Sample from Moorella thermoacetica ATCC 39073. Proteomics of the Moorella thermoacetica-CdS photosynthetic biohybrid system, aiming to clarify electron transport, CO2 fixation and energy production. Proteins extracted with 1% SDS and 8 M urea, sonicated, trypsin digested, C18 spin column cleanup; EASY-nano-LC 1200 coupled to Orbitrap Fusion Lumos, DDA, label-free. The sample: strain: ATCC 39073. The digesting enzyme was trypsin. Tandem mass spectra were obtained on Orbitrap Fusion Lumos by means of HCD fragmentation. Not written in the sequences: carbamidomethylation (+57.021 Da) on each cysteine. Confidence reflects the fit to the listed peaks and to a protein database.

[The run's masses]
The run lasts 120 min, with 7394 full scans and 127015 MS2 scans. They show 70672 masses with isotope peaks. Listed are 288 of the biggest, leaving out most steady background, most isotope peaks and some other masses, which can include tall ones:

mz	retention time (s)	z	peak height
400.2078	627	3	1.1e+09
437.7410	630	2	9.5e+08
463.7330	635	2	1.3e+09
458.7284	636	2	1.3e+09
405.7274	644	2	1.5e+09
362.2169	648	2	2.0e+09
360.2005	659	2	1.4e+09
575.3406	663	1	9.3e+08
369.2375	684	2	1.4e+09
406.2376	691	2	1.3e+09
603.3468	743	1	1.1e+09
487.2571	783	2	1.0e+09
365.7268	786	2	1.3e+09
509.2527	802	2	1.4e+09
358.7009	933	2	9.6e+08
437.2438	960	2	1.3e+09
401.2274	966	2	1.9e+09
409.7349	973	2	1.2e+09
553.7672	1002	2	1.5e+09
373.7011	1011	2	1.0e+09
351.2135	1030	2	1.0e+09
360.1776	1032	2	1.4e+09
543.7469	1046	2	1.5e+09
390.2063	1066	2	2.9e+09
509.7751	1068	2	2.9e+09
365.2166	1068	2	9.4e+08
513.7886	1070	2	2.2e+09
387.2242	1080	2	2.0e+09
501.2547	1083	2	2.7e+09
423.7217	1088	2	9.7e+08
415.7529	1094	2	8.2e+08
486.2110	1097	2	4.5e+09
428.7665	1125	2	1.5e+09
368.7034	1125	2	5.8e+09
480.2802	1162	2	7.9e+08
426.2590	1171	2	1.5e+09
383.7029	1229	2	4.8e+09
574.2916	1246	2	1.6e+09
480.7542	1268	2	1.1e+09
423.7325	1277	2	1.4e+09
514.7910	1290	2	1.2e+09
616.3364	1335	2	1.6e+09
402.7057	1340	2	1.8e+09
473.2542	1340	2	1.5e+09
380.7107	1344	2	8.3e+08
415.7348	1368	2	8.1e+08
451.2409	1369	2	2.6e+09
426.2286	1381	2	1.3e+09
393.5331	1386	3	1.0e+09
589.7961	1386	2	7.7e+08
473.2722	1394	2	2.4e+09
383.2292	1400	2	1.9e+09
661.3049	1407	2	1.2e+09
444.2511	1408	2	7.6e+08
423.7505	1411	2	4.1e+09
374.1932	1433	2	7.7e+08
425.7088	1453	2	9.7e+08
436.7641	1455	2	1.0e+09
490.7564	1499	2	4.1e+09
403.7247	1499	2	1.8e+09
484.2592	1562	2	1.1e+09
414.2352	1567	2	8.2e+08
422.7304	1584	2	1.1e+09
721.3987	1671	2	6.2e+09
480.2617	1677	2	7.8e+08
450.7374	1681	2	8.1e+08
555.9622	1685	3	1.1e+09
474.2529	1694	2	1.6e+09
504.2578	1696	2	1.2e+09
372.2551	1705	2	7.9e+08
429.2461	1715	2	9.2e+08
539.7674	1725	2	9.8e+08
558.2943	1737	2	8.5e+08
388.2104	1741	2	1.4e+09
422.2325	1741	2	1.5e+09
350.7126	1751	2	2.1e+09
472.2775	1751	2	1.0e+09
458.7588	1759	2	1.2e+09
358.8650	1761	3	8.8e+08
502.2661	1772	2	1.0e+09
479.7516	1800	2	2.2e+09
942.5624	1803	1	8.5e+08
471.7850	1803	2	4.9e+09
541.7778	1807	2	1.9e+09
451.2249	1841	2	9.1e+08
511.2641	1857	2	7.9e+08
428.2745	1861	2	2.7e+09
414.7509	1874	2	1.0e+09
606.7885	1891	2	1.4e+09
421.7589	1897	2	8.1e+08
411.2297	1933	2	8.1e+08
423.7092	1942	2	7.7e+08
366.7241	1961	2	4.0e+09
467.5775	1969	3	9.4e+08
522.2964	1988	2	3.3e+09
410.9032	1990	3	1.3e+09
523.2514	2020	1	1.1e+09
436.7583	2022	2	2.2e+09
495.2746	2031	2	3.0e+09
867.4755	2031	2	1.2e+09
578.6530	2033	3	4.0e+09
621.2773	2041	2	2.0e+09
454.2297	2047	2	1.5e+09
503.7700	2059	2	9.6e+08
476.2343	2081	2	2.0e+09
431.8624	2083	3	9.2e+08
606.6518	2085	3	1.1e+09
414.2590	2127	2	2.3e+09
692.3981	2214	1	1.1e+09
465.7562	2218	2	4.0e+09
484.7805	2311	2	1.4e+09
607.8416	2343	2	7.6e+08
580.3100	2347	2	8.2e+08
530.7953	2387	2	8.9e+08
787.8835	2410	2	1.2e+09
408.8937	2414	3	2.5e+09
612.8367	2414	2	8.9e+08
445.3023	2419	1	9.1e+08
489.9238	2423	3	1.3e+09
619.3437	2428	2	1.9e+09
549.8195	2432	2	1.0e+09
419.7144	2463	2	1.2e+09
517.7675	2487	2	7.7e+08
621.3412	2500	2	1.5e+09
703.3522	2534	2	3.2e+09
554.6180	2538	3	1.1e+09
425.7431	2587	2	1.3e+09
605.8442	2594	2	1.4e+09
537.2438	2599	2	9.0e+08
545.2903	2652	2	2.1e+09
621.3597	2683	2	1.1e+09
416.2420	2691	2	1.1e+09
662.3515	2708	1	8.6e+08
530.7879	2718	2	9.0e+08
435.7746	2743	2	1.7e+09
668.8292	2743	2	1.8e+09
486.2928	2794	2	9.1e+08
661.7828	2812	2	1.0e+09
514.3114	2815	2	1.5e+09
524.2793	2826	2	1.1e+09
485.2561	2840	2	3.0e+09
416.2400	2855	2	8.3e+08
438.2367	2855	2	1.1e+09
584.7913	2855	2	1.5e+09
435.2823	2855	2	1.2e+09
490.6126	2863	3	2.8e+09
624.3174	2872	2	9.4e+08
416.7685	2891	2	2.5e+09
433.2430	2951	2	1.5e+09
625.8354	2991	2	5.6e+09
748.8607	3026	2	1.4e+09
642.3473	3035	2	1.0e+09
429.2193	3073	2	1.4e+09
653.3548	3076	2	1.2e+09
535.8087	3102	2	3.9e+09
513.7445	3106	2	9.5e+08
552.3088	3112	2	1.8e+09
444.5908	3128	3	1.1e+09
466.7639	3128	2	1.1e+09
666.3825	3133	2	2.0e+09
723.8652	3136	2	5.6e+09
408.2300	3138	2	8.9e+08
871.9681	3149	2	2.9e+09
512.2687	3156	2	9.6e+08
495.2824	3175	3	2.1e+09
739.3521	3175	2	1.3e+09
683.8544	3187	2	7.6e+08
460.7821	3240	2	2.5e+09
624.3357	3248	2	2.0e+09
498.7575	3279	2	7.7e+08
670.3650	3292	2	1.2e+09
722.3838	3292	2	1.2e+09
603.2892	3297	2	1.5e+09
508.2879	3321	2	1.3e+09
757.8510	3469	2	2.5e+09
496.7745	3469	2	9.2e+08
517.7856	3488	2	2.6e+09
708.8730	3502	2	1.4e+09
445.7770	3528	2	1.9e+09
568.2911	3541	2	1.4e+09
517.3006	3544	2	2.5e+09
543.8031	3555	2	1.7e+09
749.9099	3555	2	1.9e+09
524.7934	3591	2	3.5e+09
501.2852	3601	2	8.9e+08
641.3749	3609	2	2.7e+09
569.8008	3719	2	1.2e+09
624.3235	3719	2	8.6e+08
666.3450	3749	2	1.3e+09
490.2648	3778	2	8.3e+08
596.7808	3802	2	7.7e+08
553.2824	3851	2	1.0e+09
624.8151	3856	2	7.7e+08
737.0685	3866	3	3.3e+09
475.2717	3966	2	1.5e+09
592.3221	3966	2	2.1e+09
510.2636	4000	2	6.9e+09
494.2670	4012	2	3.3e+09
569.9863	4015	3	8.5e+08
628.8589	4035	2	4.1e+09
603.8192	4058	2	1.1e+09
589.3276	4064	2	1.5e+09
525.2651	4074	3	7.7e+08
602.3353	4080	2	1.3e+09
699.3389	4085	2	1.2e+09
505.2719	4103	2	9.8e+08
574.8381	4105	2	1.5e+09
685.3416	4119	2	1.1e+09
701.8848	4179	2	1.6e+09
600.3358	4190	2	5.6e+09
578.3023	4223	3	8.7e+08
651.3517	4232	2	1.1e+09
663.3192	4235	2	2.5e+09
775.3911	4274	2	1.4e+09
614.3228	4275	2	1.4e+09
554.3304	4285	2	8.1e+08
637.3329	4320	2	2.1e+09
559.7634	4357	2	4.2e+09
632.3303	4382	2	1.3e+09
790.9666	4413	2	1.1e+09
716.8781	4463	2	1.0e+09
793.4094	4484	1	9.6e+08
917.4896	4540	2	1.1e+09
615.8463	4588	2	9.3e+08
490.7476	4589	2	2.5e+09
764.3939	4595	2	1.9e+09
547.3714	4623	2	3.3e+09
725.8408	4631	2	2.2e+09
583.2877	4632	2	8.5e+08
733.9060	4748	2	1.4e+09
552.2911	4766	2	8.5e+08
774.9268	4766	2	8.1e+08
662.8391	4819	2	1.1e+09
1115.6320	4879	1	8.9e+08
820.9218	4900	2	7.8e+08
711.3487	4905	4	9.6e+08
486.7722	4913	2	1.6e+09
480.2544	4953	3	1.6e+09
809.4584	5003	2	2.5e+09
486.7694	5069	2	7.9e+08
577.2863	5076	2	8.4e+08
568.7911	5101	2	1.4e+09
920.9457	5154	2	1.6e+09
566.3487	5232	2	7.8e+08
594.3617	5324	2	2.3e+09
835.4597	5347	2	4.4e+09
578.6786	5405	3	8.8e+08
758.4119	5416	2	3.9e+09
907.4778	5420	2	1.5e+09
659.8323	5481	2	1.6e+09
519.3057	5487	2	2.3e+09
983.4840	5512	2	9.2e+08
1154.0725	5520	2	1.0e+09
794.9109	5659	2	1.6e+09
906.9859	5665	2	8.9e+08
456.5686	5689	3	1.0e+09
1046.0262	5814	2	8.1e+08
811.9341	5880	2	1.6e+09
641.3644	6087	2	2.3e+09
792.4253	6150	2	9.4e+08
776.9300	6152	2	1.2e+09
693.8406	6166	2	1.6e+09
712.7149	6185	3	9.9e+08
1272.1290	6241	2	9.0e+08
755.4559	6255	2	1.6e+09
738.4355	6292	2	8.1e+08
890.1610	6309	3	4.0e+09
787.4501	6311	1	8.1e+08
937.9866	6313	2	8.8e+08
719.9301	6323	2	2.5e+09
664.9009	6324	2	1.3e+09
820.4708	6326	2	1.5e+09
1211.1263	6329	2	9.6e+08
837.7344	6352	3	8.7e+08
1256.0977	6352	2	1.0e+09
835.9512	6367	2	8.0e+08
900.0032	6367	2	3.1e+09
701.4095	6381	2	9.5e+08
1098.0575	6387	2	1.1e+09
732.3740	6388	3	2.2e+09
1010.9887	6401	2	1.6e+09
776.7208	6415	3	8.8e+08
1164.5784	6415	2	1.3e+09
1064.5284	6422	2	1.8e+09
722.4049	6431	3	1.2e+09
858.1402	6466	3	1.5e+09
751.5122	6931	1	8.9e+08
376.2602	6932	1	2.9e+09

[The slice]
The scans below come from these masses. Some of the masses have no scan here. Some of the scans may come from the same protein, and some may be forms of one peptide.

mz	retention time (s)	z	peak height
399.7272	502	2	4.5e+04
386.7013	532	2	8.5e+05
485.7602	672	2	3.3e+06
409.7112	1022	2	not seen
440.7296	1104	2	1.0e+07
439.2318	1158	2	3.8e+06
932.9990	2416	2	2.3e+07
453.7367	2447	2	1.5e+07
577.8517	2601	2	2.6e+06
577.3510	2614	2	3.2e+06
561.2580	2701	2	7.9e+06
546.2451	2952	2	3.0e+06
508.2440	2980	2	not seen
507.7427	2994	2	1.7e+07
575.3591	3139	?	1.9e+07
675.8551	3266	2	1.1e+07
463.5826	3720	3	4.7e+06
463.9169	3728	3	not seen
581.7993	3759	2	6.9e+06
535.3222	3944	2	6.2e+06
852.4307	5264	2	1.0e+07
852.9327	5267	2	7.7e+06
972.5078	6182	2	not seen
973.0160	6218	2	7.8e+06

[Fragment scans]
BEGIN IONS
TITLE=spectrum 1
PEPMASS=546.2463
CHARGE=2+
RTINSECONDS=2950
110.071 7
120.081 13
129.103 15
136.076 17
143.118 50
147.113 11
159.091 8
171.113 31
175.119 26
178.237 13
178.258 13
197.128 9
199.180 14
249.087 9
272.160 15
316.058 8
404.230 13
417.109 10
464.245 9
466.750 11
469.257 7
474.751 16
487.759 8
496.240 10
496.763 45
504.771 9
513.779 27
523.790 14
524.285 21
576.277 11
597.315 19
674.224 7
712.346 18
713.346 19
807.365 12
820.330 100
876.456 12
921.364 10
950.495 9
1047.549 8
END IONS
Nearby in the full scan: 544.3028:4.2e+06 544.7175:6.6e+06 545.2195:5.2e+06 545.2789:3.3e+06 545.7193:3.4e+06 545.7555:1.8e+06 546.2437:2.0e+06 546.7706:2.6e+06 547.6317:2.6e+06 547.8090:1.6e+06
Leading candidate: no reliable match

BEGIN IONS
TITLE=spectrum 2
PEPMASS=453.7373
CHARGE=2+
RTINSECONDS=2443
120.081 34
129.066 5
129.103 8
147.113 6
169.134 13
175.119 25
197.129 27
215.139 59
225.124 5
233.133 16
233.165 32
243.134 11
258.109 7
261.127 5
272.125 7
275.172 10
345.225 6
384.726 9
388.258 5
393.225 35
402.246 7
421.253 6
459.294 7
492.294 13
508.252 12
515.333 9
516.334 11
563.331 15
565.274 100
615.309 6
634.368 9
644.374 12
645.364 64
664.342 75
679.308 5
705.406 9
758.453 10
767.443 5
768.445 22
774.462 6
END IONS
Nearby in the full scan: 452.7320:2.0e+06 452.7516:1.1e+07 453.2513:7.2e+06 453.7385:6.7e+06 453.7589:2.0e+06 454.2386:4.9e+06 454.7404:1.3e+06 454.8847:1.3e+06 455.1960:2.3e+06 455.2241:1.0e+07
Leading candidate: EIVGDFAR
Confidence: 99%
From: Glutamate synthase (NADPH) GltB3 subunit (Moth_1289, Q2RIY6)
Interpreted peaks:
120.081 → immonium F
175.119 → y1
215.139 → a2
225.124 → b2-H2O
243.134 → b2
272.125 → VGD internal
393.225 → y3
508.252 → y4
565.274 → y5
664.342 → y6

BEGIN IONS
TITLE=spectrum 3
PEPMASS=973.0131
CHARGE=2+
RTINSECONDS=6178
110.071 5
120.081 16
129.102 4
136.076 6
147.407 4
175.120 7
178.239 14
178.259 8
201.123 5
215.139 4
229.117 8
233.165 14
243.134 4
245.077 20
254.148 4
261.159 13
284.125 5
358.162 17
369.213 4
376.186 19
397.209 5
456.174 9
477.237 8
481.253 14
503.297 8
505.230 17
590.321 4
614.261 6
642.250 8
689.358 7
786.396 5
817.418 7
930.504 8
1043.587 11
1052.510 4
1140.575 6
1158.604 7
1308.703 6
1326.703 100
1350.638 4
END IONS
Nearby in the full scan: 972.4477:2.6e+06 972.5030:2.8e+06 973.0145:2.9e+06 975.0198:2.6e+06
Leading candidate: FLDEIPADLIQGEGTGLR via the M+1 peak
Confidence: 99%
From: ATP-dependent DNA helicase (Moth_2014, Q2RGX9)
Interpreted peaks:
120.081 → immonium F
175.120 → y1
201.123 → LD-CO internal
215.139 → EI-CO internal
229.117 → LD internal
233.165 → a2
243.134 → EI internal
245.077 → DE internal
261.159 → b2
284.125 → PAD internal
358.162 → LDE internal
376.186 → b3
397.209 → IPAD internal
477.237 → a4
503.297 → y5
505.230 → b4
689.358 → y7
786.396 → b7
817.418 → y8
930.504 → y9
1043.587 → y10
1158.604 → y11
1308.703 → y13-H2O
1326.703 → y13

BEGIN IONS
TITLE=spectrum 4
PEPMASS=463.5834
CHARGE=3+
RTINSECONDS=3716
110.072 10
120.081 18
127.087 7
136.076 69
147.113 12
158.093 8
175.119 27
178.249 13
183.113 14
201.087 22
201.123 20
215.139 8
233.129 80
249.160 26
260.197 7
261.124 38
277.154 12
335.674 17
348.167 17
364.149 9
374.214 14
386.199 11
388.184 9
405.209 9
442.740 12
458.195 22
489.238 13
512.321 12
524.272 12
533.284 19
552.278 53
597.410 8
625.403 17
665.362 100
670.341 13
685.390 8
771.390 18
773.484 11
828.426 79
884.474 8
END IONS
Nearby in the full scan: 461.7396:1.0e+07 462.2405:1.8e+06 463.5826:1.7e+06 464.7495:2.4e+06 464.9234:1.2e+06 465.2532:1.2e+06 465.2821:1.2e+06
Leading candidate: EVLYLTHAWTR
Confidence: 99%
From: ATP-dependent DNA helicase (Moth_2014, Q2RGX9)
Interpreted peaks:
110.072 → immonium H
136.076 → immonium Y
158.093 → y1-NH3
175.119 → y1
201.123 → a2
335.674 → y5++
386.199 → y6++
442.740 → y7++
524.272 → y8++
533.284 → y4
670.341 → y5
771.390 → y6
884.474 → y7

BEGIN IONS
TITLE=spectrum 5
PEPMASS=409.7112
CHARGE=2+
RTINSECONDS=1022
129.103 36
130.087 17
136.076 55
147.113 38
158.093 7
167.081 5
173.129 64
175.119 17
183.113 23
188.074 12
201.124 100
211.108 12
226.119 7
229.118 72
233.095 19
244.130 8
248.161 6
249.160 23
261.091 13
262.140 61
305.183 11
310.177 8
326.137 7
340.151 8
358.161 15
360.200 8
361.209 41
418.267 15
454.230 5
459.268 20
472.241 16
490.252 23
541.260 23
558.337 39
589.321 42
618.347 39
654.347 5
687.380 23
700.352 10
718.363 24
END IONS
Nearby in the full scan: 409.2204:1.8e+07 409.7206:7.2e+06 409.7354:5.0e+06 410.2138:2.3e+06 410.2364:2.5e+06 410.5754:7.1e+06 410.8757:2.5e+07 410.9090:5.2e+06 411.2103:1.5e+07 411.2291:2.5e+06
Leading candidate: MEVVNAR
Confidence: 90%
From: Glutamate synthase (NADPH) GltB3 subunit (Moth_1289, Q2RIY6)
Interpreted peaks:
158.093 → y1-NH3
175.119 → y1
233.095 → a2
261.091 → b2
360.200 → y3
459.268 → y4
558.337 → y5
687.380 → y6
Apparently also in the isolation window: VEVEVDK/2 at m/z 409.22, with y1 147.113, b2 229.118, y2 262.140, y3 361.209, y4 490.252, y5 589.321, y6 718.363

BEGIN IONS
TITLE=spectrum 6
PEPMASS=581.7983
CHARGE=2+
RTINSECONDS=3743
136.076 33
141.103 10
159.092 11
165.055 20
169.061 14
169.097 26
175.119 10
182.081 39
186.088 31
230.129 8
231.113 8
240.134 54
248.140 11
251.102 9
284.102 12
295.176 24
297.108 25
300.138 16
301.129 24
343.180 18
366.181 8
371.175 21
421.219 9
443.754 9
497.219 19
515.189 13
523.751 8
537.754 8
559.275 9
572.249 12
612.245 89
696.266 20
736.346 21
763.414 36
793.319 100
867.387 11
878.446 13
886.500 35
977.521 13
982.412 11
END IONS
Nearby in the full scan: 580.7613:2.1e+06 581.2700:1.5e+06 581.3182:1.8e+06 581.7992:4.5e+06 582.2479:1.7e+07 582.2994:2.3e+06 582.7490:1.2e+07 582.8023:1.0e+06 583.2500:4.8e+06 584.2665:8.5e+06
Leading candidate: GQVDPYWLGK
Confidence: 90%
From: Glutamate synthase (NADPH) GltB3 subunit (Moth_1289, Q2RIY6)
Interpreted peaks:
136.076 → immonium Y
159.092 → immonium W
169.061 → b2-NH3
186.088 → b2
763.414 → y6
878.446 → y7
977.521 → y8
Apparently also in the isolation window: APAMPPGGGMDY/2 at m/z 582.25, with b2 169.097, y1 182.081, b3 240.134, y2 297.108, b4 371.175, y7 696.266, b9 736.346, y8 793.319, b10 867.387, b11 982.412

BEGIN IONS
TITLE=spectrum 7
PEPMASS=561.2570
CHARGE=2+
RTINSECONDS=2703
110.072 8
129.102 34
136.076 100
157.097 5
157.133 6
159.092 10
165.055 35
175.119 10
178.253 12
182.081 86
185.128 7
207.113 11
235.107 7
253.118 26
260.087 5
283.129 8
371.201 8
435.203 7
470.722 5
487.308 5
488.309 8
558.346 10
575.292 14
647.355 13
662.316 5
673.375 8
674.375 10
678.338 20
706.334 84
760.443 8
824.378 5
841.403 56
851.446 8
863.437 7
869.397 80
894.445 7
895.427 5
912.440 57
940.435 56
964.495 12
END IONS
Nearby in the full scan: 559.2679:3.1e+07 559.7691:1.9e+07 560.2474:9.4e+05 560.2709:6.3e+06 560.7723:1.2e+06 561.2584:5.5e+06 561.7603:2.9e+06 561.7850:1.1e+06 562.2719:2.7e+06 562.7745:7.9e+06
Leading candidate: RPYGTMYAY
Confidence: 99%
From: Glutamate synthase (NADPH) GltB3 subunit (Moth_1289, Q2RIY6)
Interpreted peaks:
136.076 → immonium Y
182.081 → y1
235.107 → y2-H2O
253.118 → y2
435.203 → b7++
470.722 → b8++
575.292 → b5
678.338 → a6
706.334 → b6
841.403 → a7
869.397 → b7
912.440 → a8
940.435 → b8

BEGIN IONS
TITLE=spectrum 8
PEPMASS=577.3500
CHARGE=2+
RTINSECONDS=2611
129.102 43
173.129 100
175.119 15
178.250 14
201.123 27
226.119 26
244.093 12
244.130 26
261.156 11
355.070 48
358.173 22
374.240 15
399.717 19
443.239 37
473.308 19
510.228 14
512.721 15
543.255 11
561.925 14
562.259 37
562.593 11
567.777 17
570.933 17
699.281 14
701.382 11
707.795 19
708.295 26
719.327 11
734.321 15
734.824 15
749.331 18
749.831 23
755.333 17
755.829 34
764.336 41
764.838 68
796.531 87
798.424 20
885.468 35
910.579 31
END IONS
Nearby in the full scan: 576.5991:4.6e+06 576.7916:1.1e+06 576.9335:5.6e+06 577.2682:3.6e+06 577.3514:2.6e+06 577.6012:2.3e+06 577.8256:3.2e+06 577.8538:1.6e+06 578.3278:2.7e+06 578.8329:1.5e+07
Leading candidate: DKNPLIVIGGK
Confidence: 99%
From: Glutamate synthase (NADPH) GltB3 subunit (Moth_1289, Q2RIY6)
Interpreted peaks:
129.102 → y1-H2O
226.119 → b2-H2O
244.130 → b2
261.156 → y3
358.173 → b3
374.240 → y4
473.308 → y5
796.531 → y8
910.579 → y9

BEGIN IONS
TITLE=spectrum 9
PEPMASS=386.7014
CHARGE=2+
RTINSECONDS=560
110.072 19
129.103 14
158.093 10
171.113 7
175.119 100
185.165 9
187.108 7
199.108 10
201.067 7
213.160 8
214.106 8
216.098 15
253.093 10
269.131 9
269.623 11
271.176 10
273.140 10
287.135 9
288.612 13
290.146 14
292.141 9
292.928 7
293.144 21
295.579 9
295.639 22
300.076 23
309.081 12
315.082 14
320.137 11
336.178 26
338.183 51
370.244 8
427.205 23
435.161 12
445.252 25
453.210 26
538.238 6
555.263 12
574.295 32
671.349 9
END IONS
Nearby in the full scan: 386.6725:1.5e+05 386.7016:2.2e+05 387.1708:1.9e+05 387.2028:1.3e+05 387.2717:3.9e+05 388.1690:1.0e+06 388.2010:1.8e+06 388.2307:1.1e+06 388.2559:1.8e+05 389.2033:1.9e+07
Leading candidate: TPEAQAR
Confidence: 99%
From: ATP-dependent DNA helicase (Moth_2014, Q2RGX9)
Interpreted peaks:
158.093 → y1-NH3
171.113 → a2
175.119 → y1
199.108 → b2
336.178 → y6++
445.252 → y4
574.295 → y5
671.349 → y6

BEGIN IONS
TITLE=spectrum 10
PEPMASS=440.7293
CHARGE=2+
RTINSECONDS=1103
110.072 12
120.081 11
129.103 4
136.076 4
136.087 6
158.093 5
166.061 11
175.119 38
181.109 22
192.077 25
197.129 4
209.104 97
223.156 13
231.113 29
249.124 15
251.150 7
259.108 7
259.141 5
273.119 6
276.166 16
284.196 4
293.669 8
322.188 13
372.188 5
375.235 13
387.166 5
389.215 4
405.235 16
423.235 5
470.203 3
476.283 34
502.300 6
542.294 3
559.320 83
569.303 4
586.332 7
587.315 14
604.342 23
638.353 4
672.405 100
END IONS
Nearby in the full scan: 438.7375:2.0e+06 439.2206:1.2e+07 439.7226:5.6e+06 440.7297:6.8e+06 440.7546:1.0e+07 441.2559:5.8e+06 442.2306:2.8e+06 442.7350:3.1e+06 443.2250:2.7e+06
Leading candidate: EFQTVTR
Confidence: 98%
From: ATP-dependent DNA helicase (Moth_2014, Q2RGX9)
Interpreted peaks:
120.081 → immonium F
158.093 → y1-NH3
175.119 → y1
249.124 → a2
259.108 → b2-H2O
259.141 → y2-NH3
276.166 → y2
293.669 → y5-H2O++
375.235 → y3
387.166 → b3-H2O
476.283 → y4
586.332 → y5-H2O
587.315 → y5-NH3
604.342 → y5
Apparently also in the isolation window: AHIGLVDR/2 at m/z 440.75, with b2 209.104, b3 322.188, y3 389.215, y4 502.300, y5 559.320, y6 672.405

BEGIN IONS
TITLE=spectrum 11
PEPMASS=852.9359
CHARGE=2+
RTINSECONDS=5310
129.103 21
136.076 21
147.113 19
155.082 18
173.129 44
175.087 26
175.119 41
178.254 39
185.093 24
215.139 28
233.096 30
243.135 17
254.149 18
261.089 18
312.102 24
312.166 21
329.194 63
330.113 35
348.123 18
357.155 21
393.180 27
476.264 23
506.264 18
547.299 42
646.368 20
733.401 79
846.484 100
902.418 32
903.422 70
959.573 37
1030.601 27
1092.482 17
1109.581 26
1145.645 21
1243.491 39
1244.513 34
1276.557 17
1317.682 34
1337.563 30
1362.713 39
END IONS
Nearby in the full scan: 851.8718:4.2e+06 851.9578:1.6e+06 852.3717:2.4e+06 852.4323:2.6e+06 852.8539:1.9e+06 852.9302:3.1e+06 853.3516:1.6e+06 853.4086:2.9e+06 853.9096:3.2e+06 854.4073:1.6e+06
Leading candidate: ISGEGDDAIISVAFPGR via the M+1 peak
Confidence: 99%
From: ATP-dependent DNA helicase (Moth_2014, Q2RGX9)
Interpreted peaks:
155.082 → PG internal
173.129 → a2
175.119 → y1
312.166 → y3-NH3
329.194 → y3
476.264 → y4
547.299 → y5
646.368 → y6
733.401 → y7
846.484 → y8
959.573 → y9
1030.601 → y10
1317.682 → y13

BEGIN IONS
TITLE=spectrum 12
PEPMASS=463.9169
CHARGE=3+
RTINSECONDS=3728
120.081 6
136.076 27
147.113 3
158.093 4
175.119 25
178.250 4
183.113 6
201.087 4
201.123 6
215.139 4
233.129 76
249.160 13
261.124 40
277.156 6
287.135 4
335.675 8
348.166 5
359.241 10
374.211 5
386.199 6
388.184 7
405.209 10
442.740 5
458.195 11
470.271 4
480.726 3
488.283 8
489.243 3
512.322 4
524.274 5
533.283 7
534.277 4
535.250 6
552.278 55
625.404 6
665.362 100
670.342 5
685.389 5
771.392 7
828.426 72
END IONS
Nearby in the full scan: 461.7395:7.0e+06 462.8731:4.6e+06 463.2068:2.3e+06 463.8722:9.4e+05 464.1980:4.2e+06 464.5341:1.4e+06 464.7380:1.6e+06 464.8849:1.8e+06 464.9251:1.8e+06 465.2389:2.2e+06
Leading candidate: EVLYLTHAWTR via the M+1 peak
Confidence: 99%
From: ATP-dependent DNA helicase (Moth_2014, Q2RGX9)
Interpreted peaks:
136.076 → immonium Y
158.093 → y1-NH3
175.119 → y1
201.123 → a2
335.675 → y5++
386.199 → y6++
442.740 → y7++
524.274 → y8++
533.283 → y4
670.342 → y5
771.392 → y6

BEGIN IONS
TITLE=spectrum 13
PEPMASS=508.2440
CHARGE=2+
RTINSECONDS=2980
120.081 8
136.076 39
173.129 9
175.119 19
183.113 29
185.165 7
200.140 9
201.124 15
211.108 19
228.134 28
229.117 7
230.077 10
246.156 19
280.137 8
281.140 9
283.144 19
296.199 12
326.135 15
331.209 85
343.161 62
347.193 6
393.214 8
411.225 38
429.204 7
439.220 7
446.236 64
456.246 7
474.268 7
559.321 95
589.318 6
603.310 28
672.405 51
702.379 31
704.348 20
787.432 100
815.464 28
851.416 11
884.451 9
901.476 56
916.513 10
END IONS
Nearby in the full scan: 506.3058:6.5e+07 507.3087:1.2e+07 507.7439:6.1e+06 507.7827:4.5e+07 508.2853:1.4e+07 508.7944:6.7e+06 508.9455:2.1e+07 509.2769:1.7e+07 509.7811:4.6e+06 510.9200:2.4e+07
Leading candidate: YFDLEAEK via the M+1 peak
Confidence: 80%
From: Glutamate synthase (NADPH) GltB3 subunit (Moth_1289, Q2RIY6), if the peptide is right
Interpreted peaks:
120.081 → immonium F
136.076 → immonium Y
283.144 → a2
347.193 → y3
589.318 → y5
704.348 → y6
851.416 → y7

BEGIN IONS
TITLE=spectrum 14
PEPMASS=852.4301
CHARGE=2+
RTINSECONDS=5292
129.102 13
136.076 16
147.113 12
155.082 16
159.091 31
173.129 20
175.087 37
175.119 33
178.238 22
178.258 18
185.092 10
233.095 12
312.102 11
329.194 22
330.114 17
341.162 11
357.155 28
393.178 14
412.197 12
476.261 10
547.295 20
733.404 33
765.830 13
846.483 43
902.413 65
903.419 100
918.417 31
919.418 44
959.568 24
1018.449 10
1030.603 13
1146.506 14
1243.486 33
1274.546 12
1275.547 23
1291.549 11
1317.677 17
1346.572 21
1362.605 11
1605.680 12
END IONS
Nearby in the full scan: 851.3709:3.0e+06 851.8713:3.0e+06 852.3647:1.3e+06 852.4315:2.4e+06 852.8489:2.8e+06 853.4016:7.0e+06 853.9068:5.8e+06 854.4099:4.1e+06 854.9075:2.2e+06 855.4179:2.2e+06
Leading candidate: ISGEGDDAIISVAFPGR
Confidence: 90%
From: ATP-dependent DNA helicase (Moth_2014, Q2RGX9)
Interpreted peaks:
173.129 → a2
175.119 → y1
329.194 → y3
476.261 → y4
547.295 → y5
733.404 → y7
846.483 → y8
959.568 → y9
1030.603 → y10
1317.677 → y13

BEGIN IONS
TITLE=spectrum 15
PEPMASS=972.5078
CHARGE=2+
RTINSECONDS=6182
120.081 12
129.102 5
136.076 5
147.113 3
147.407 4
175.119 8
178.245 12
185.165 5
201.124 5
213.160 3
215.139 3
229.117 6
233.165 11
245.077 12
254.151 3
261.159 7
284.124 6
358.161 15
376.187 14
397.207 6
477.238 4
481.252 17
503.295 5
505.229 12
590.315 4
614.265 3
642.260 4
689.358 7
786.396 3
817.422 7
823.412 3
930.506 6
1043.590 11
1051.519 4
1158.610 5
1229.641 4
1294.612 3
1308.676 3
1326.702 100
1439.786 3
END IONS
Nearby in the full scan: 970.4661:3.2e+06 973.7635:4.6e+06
Leading candidate: FLDEIPADLIQGEGTGLR
Confidence: 99%
From: ATP-dependent DNA helicase (Moth_2014, Q2RGX9)
Interpreted peaks:
120.081 → immonium F
175.119 → y1
201.124 → LD-CO internal
229.117 → LD internal
233.165 → a2
245.077 → DE internal
261.159 → b2
284.124 → PAD internal
358.161 → LDE internal
376.187 → b3
397.207 → IPAD internal
477.238 → a4
503.295 → y5
505.229 → b4
689.358 → y7
786.396 → b7
817.422 → y8
930.506 → y9
1043.590 → y10
1158.610 → y11
1229.641 → y12
1308.676 → y13-H2O
1326.702 → y13
1439.786 → y14

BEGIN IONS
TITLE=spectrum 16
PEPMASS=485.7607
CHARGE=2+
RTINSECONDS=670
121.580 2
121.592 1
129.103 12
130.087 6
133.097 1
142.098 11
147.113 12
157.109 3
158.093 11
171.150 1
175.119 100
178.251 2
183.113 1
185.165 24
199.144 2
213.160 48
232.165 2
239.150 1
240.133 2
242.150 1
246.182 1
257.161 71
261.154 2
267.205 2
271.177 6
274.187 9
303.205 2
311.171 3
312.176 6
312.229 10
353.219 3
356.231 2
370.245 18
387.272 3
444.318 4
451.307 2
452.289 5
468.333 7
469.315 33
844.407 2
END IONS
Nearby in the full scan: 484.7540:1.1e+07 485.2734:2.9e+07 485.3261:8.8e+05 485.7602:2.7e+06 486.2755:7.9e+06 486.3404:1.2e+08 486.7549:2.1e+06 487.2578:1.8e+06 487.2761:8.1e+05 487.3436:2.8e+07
Leading candidate: unidentified

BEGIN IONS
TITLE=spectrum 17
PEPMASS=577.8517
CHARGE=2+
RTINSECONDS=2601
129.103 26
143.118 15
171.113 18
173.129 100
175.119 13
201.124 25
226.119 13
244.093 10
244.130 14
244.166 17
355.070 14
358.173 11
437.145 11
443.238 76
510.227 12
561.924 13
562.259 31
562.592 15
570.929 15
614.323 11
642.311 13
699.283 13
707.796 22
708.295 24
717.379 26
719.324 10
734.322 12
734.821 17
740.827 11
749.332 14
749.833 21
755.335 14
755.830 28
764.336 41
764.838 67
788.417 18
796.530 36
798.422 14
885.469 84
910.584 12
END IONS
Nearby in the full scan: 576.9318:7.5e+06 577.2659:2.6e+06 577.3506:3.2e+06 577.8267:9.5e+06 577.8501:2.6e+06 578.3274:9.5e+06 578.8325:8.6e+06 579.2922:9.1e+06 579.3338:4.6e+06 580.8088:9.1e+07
Leading candidate: DKNPLIVIGGK via the M+1 peak
Confidence: 35%
From: Glutamate synthase (NADPH) GltB3 subunit (Moth_1289, Q2RIY6), if the peptide is right
Interpreted peaks:
129.103 → y1-H2O
226.119 → b2-H2O
244.130 → b2
358.173 → b3
796.530 → y8
910.584 → y9

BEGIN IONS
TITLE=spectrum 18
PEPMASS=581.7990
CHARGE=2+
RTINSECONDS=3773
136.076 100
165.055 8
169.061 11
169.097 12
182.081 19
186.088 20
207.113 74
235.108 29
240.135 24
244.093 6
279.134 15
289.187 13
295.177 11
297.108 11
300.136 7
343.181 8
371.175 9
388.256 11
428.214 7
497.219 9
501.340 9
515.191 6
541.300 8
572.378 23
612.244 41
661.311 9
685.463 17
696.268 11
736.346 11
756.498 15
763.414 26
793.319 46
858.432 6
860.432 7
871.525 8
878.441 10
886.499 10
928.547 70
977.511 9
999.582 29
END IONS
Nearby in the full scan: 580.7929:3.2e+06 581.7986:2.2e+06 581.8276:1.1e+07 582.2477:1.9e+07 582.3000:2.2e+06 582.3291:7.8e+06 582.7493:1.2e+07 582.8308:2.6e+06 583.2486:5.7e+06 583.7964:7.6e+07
The same precursor as scan 6 and at about the same time. Recurring here: scan 6's b2, y6, y7 and y8.
Leading candidate: GQVDPYWLGK
Confidence: 90%
From: Glutamate synthase (NADPH) GltB3 subunit (Moth_1289, Q2RIY6)
Interpreted peaks:
136.076 → immonium Y
169.061 → b2-NH3
186.088 → b2
763.414 → y6
860.432 → y7-H2O
878.441 → y7
977.511 → y8
Apparently also in the isolation window: YAGDALALVAAK/2 at m/z 581.83, with b2 235.108, y3 289.187, y4 388.256, y5 501.340, y6 572.378, y7 685.463, y8 756.498, y9 871.525, y10 928.547, y11 999.582

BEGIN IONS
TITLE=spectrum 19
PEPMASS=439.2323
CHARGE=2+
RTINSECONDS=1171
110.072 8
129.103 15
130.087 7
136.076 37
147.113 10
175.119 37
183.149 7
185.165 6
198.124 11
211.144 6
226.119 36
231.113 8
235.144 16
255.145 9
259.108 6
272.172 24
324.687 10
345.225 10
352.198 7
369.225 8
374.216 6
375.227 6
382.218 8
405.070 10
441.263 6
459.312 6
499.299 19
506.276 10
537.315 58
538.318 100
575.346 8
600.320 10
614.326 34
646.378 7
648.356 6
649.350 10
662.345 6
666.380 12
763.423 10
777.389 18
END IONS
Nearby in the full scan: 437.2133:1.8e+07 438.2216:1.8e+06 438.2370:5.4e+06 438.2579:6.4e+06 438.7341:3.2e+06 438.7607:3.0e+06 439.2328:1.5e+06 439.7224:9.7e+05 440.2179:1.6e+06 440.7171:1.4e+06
Leading candidate: VYDVQPR via the M+1 peak
Confidence: 99%
From: DUF763 domain-containing protein (Moth_0136, Q2RM64)
Interpreted peaks:
136.076 → immonium Y
175.119 → y1
235.144 → a2
255.145 → y2-NH3
272.172 → y2
382.218 → y3-H2O
499.299 → y4
614.326 → y5
777.389 → y6

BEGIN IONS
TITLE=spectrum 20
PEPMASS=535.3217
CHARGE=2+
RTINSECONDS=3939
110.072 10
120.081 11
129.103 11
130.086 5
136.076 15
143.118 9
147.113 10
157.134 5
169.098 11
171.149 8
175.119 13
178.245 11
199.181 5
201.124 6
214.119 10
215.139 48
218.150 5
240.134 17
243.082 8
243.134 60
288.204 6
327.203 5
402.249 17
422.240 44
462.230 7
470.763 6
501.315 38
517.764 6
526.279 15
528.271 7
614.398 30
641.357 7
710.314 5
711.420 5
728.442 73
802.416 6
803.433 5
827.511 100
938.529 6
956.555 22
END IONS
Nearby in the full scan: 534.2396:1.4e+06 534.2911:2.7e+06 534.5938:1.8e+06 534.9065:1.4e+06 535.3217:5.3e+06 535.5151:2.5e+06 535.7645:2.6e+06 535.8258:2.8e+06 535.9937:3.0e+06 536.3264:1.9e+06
Leading candidate: LEVNLVNIR
Confidence: 99%
From: tRNA (guanine-N(1)-)-methyltransferase (trmD, Q2RJV4)
Interpreted peaks:
175.119 → y1
214.119 → VN internal
215.139 → a2
243.134 → b2
288.204 → y2
327.203 → VNL internal
402.249 → y3
501.315 → y4
614.398 → y5
711.420 → y6-NH3
728.442 → y6
827.511 → y7
956.555 → y8

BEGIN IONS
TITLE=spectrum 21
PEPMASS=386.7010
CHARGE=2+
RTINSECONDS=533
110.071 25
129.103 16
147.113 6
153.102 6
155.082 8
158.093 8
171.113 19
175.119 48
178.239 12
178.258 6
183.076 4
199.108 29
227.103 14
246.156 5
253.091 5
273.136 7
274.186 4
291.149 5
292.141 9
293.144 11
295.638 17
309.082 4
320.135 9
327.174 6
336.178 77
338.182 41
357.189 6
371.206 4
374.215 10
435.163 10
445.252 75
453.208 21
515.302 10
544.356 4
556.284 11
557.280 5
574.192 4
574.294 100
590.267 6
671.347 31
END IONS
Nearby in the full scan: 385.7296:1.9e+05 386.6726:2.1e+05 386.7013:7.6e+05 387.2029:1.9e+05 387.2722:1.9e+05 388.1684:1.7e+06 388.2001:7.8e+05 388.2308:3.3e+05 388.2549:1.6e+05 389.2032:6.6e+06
The same precursor as scan 9 and at about the same time. Recurring here: scan 9's b2, y1, y4, y5, y6 and y6++.
Leading candidate: TPEAQAR
Confidence: 99%
From: ATP-dependent DNA helicase (Moth_2014, Q2RGX9)
Interpreted peaks:
158.093 → y1-NH3
171.113 → a2
175.119 → y1
199.108 → b2
227.103 → PE internal
246.156 → y2
327.174 → y6-H2O++
336.178 → y6++
357.189 → y3-NH3
374.215 → y3
445.252 → y4
556.284 → y5-H2O
574.294 → y5
671.347 → y6

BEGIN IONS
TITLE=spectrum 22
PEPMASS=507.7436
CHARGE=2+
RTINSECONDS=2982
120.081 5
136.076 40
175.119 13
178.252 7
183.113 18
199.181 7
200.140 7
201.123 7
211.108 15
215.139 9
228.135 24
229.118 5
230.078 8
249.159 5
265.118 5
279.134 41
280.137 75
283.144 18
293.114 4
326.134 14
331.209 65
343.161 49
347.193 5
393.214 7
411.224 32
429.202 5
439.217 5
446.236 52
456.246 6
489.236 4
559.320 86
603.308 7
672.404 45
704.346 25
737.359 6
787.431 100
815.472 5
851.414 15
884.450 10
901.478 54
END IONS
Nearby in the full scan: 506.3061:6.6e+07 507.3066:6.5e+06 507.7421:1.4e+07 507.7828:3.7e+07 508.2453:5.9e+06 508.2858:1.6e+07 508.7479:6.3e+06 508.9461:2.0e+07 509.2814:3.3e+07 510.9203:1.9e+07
Leading candidate: YFDLEAEK
Confidence: 90%
From: Glutamate synthase (NADPH) GltB3 subunit (Moth_1289, Q2RIY6)
Interpreted peaks:
120.081 → immonium F
136.076 → immonium Y
283.144 → a2
347.193 → y3
704.346 → y6
851.414 → y7
Apparently also in the isolation window: LNDLIDGVR/2 at m/z 507.78, with y1 175.119, b2 228.135, y3 331.209, b3 343.161, y4 446.236, b4 456.246, y5 559.320, y6 672.404, y7 787.431, y8 901.478

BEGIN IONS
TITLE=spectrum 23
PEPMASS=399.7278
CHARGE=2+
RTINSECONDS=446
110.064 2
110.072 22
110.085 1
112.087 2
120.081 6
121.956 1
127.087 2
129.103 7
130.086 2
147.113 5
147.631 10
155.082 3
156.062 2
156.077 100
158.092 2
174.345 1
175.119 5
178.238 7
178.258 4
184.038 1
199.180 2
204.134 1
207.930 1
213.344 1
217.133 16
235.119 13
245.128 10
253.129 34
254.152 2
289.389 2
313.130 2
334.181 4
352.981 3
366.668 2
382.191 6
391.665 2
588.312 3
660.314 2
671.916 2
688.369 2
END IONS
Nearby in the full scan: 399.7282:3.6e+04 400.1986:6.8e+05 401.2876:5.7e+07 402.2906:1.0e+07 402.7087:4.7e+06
Leading candidate: no peptide assigned

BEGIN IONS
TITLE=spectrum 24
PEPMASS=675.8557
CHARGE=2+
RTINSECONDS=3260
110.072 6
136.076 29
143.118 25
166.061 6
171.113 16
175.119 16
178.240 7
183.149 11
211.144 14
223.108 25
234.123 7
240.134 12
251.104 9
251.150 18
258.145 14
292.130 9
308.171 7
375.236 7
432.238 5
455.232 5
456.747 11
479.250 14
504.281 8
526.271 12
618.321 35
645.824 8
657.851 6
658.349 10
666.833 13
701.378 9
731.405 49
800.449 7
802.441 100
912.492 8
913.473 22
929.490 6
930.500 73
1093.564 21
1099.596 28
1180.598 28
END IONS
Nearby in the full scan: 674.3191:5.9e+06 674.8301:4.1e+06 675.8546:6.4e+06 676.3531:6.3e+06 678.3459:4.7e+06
Leading candidate: GLSYQALNETVR
Confidence: 99%
From: Glutamate synthase (NADPH) GltB3 subunit (Moth_1289, Q2RIY6)
Interpreted peaks:
136.076 → immonium Y
143.118 → a2
171.113 → b2
175.119 → y1
223.108 → SY-CO internal
240.134 → b3-H2O
251.104 → SY internal
258.145 → b3
292.130 → YQ internal
375.236 → y3
456.747 → y8-H2O++
504.281 → y4
618.321 → y5
731.405 → y6
802.441 → y7
912.492 → y8-H2O
913.473 → y8-NH3
930.500 → y8
1093.564 → y9
1180.598 → y10

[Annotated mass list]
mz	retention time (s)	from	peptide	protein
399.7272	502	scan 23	unknown	-
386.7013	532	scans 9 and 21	TPEAQAR	ATP-dependent DNA helicase (Q2RGX9)
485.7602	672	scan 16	unknown	-
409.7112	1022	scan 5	MEVVNAR	Glutamate synthase (NADPH) GltB3 subunit (Q2RIY6)
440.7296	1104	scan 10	EFQTVTR	ATP-dependent DNA helicase (Q2RGX9)
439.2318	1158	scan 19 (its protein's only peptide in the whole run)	VYDVQPR via the M+1 peak	DUF763 domain-containing protein (Q2RM64) (rests on one peptide)
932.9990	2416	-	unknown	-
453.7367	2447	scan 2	EIVGDFAR	Glutamate synthase (NADPH) GltB3 subunit (Q2RIY6)
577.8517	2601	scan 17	DKNPLIVIGGK via the M+1 peak (only a guess)	Glutamate synthase (NADPH) GltB3 subunit (Q2RIY6), if the peptide is right
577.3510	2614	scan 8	DKNPLIVIGGK	Glutamate synthase (NADPH) GltB3 subunit (Q2RIY6)
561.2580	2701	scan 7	RPYGTMYAY	Glutamate synthase (NADPH) GltB3 subunit (Q2RIY6)
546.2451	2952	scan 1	unknown	-
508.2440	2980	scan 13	YFDLEAEK via the M+1 peak (uncertain)	Glutamate synthase (NADPH) GltB3 subunit (Q2RIY6), if the peptide is right
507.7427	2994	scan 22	YFDLEAEK	Glutamate synthase (NADPH) GltB3 subunit (Q2RIY6)
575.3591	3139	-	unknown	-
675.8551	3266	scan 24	GLSYQALNETVR	Glutamate synthase (NADPH) GltB3 subunit (Q2RIY6)
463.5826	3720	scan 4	EVLYLTHAWTR	ATP-dependent DNA helicase (Q2RGX9)
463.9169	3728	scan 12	EVLYLTHAWTR via the M+1 peak	ATP-dependent DNA helicase (Q2RGX9)
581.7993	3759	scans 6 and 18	GQVDPYWLGK	Glutamate synthase (NADPH) GltB3 subunit (Q2RIY6)
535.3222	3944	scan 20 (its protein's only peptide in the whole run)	LEVNLVNIR	trmD (rests on one peptide)
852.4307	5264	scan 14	ISGEGDDAIISVAFPGR	ATP-dependent DNA helicase (Q2RGX9)
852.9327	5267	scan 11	ISGEGDDAIISVAFPGR via the M+1 peak	ATP-dependent DNA helicase (Q2RGX9)
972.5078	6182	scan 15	FLDEIPADLIQGEGTGLR	ATP-dependent DNA helicase (Q2RGX9)
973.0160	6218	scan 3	FLDEIPADLIQGEGTGLR via the M+1 peak	ATP-dependent DNA helicase (Q2RGX9)

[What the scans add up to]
- Scans 2, 5, 6, 7, 8, 18, 22 and 24: 7 peptides of Glutamate synthase (NADPH) GltB3 subunit (Moth_1289, Q2RIY6). These scans cover residues 1-19, 126-136, 181-190, 207-222 and 237-245 of its 245 residues. Scans 13 and 17 may belong here too.
- Scans 3, 4, 9, 10, 11, 12, 14, 15 and 21: 5 peptides of ATP-dependent DNA helicase (Moth_2014, Q2RGX9). These scans cover residues 501-507, 513-519, 606-616, 630-647 and 698-714 of its 729 residues.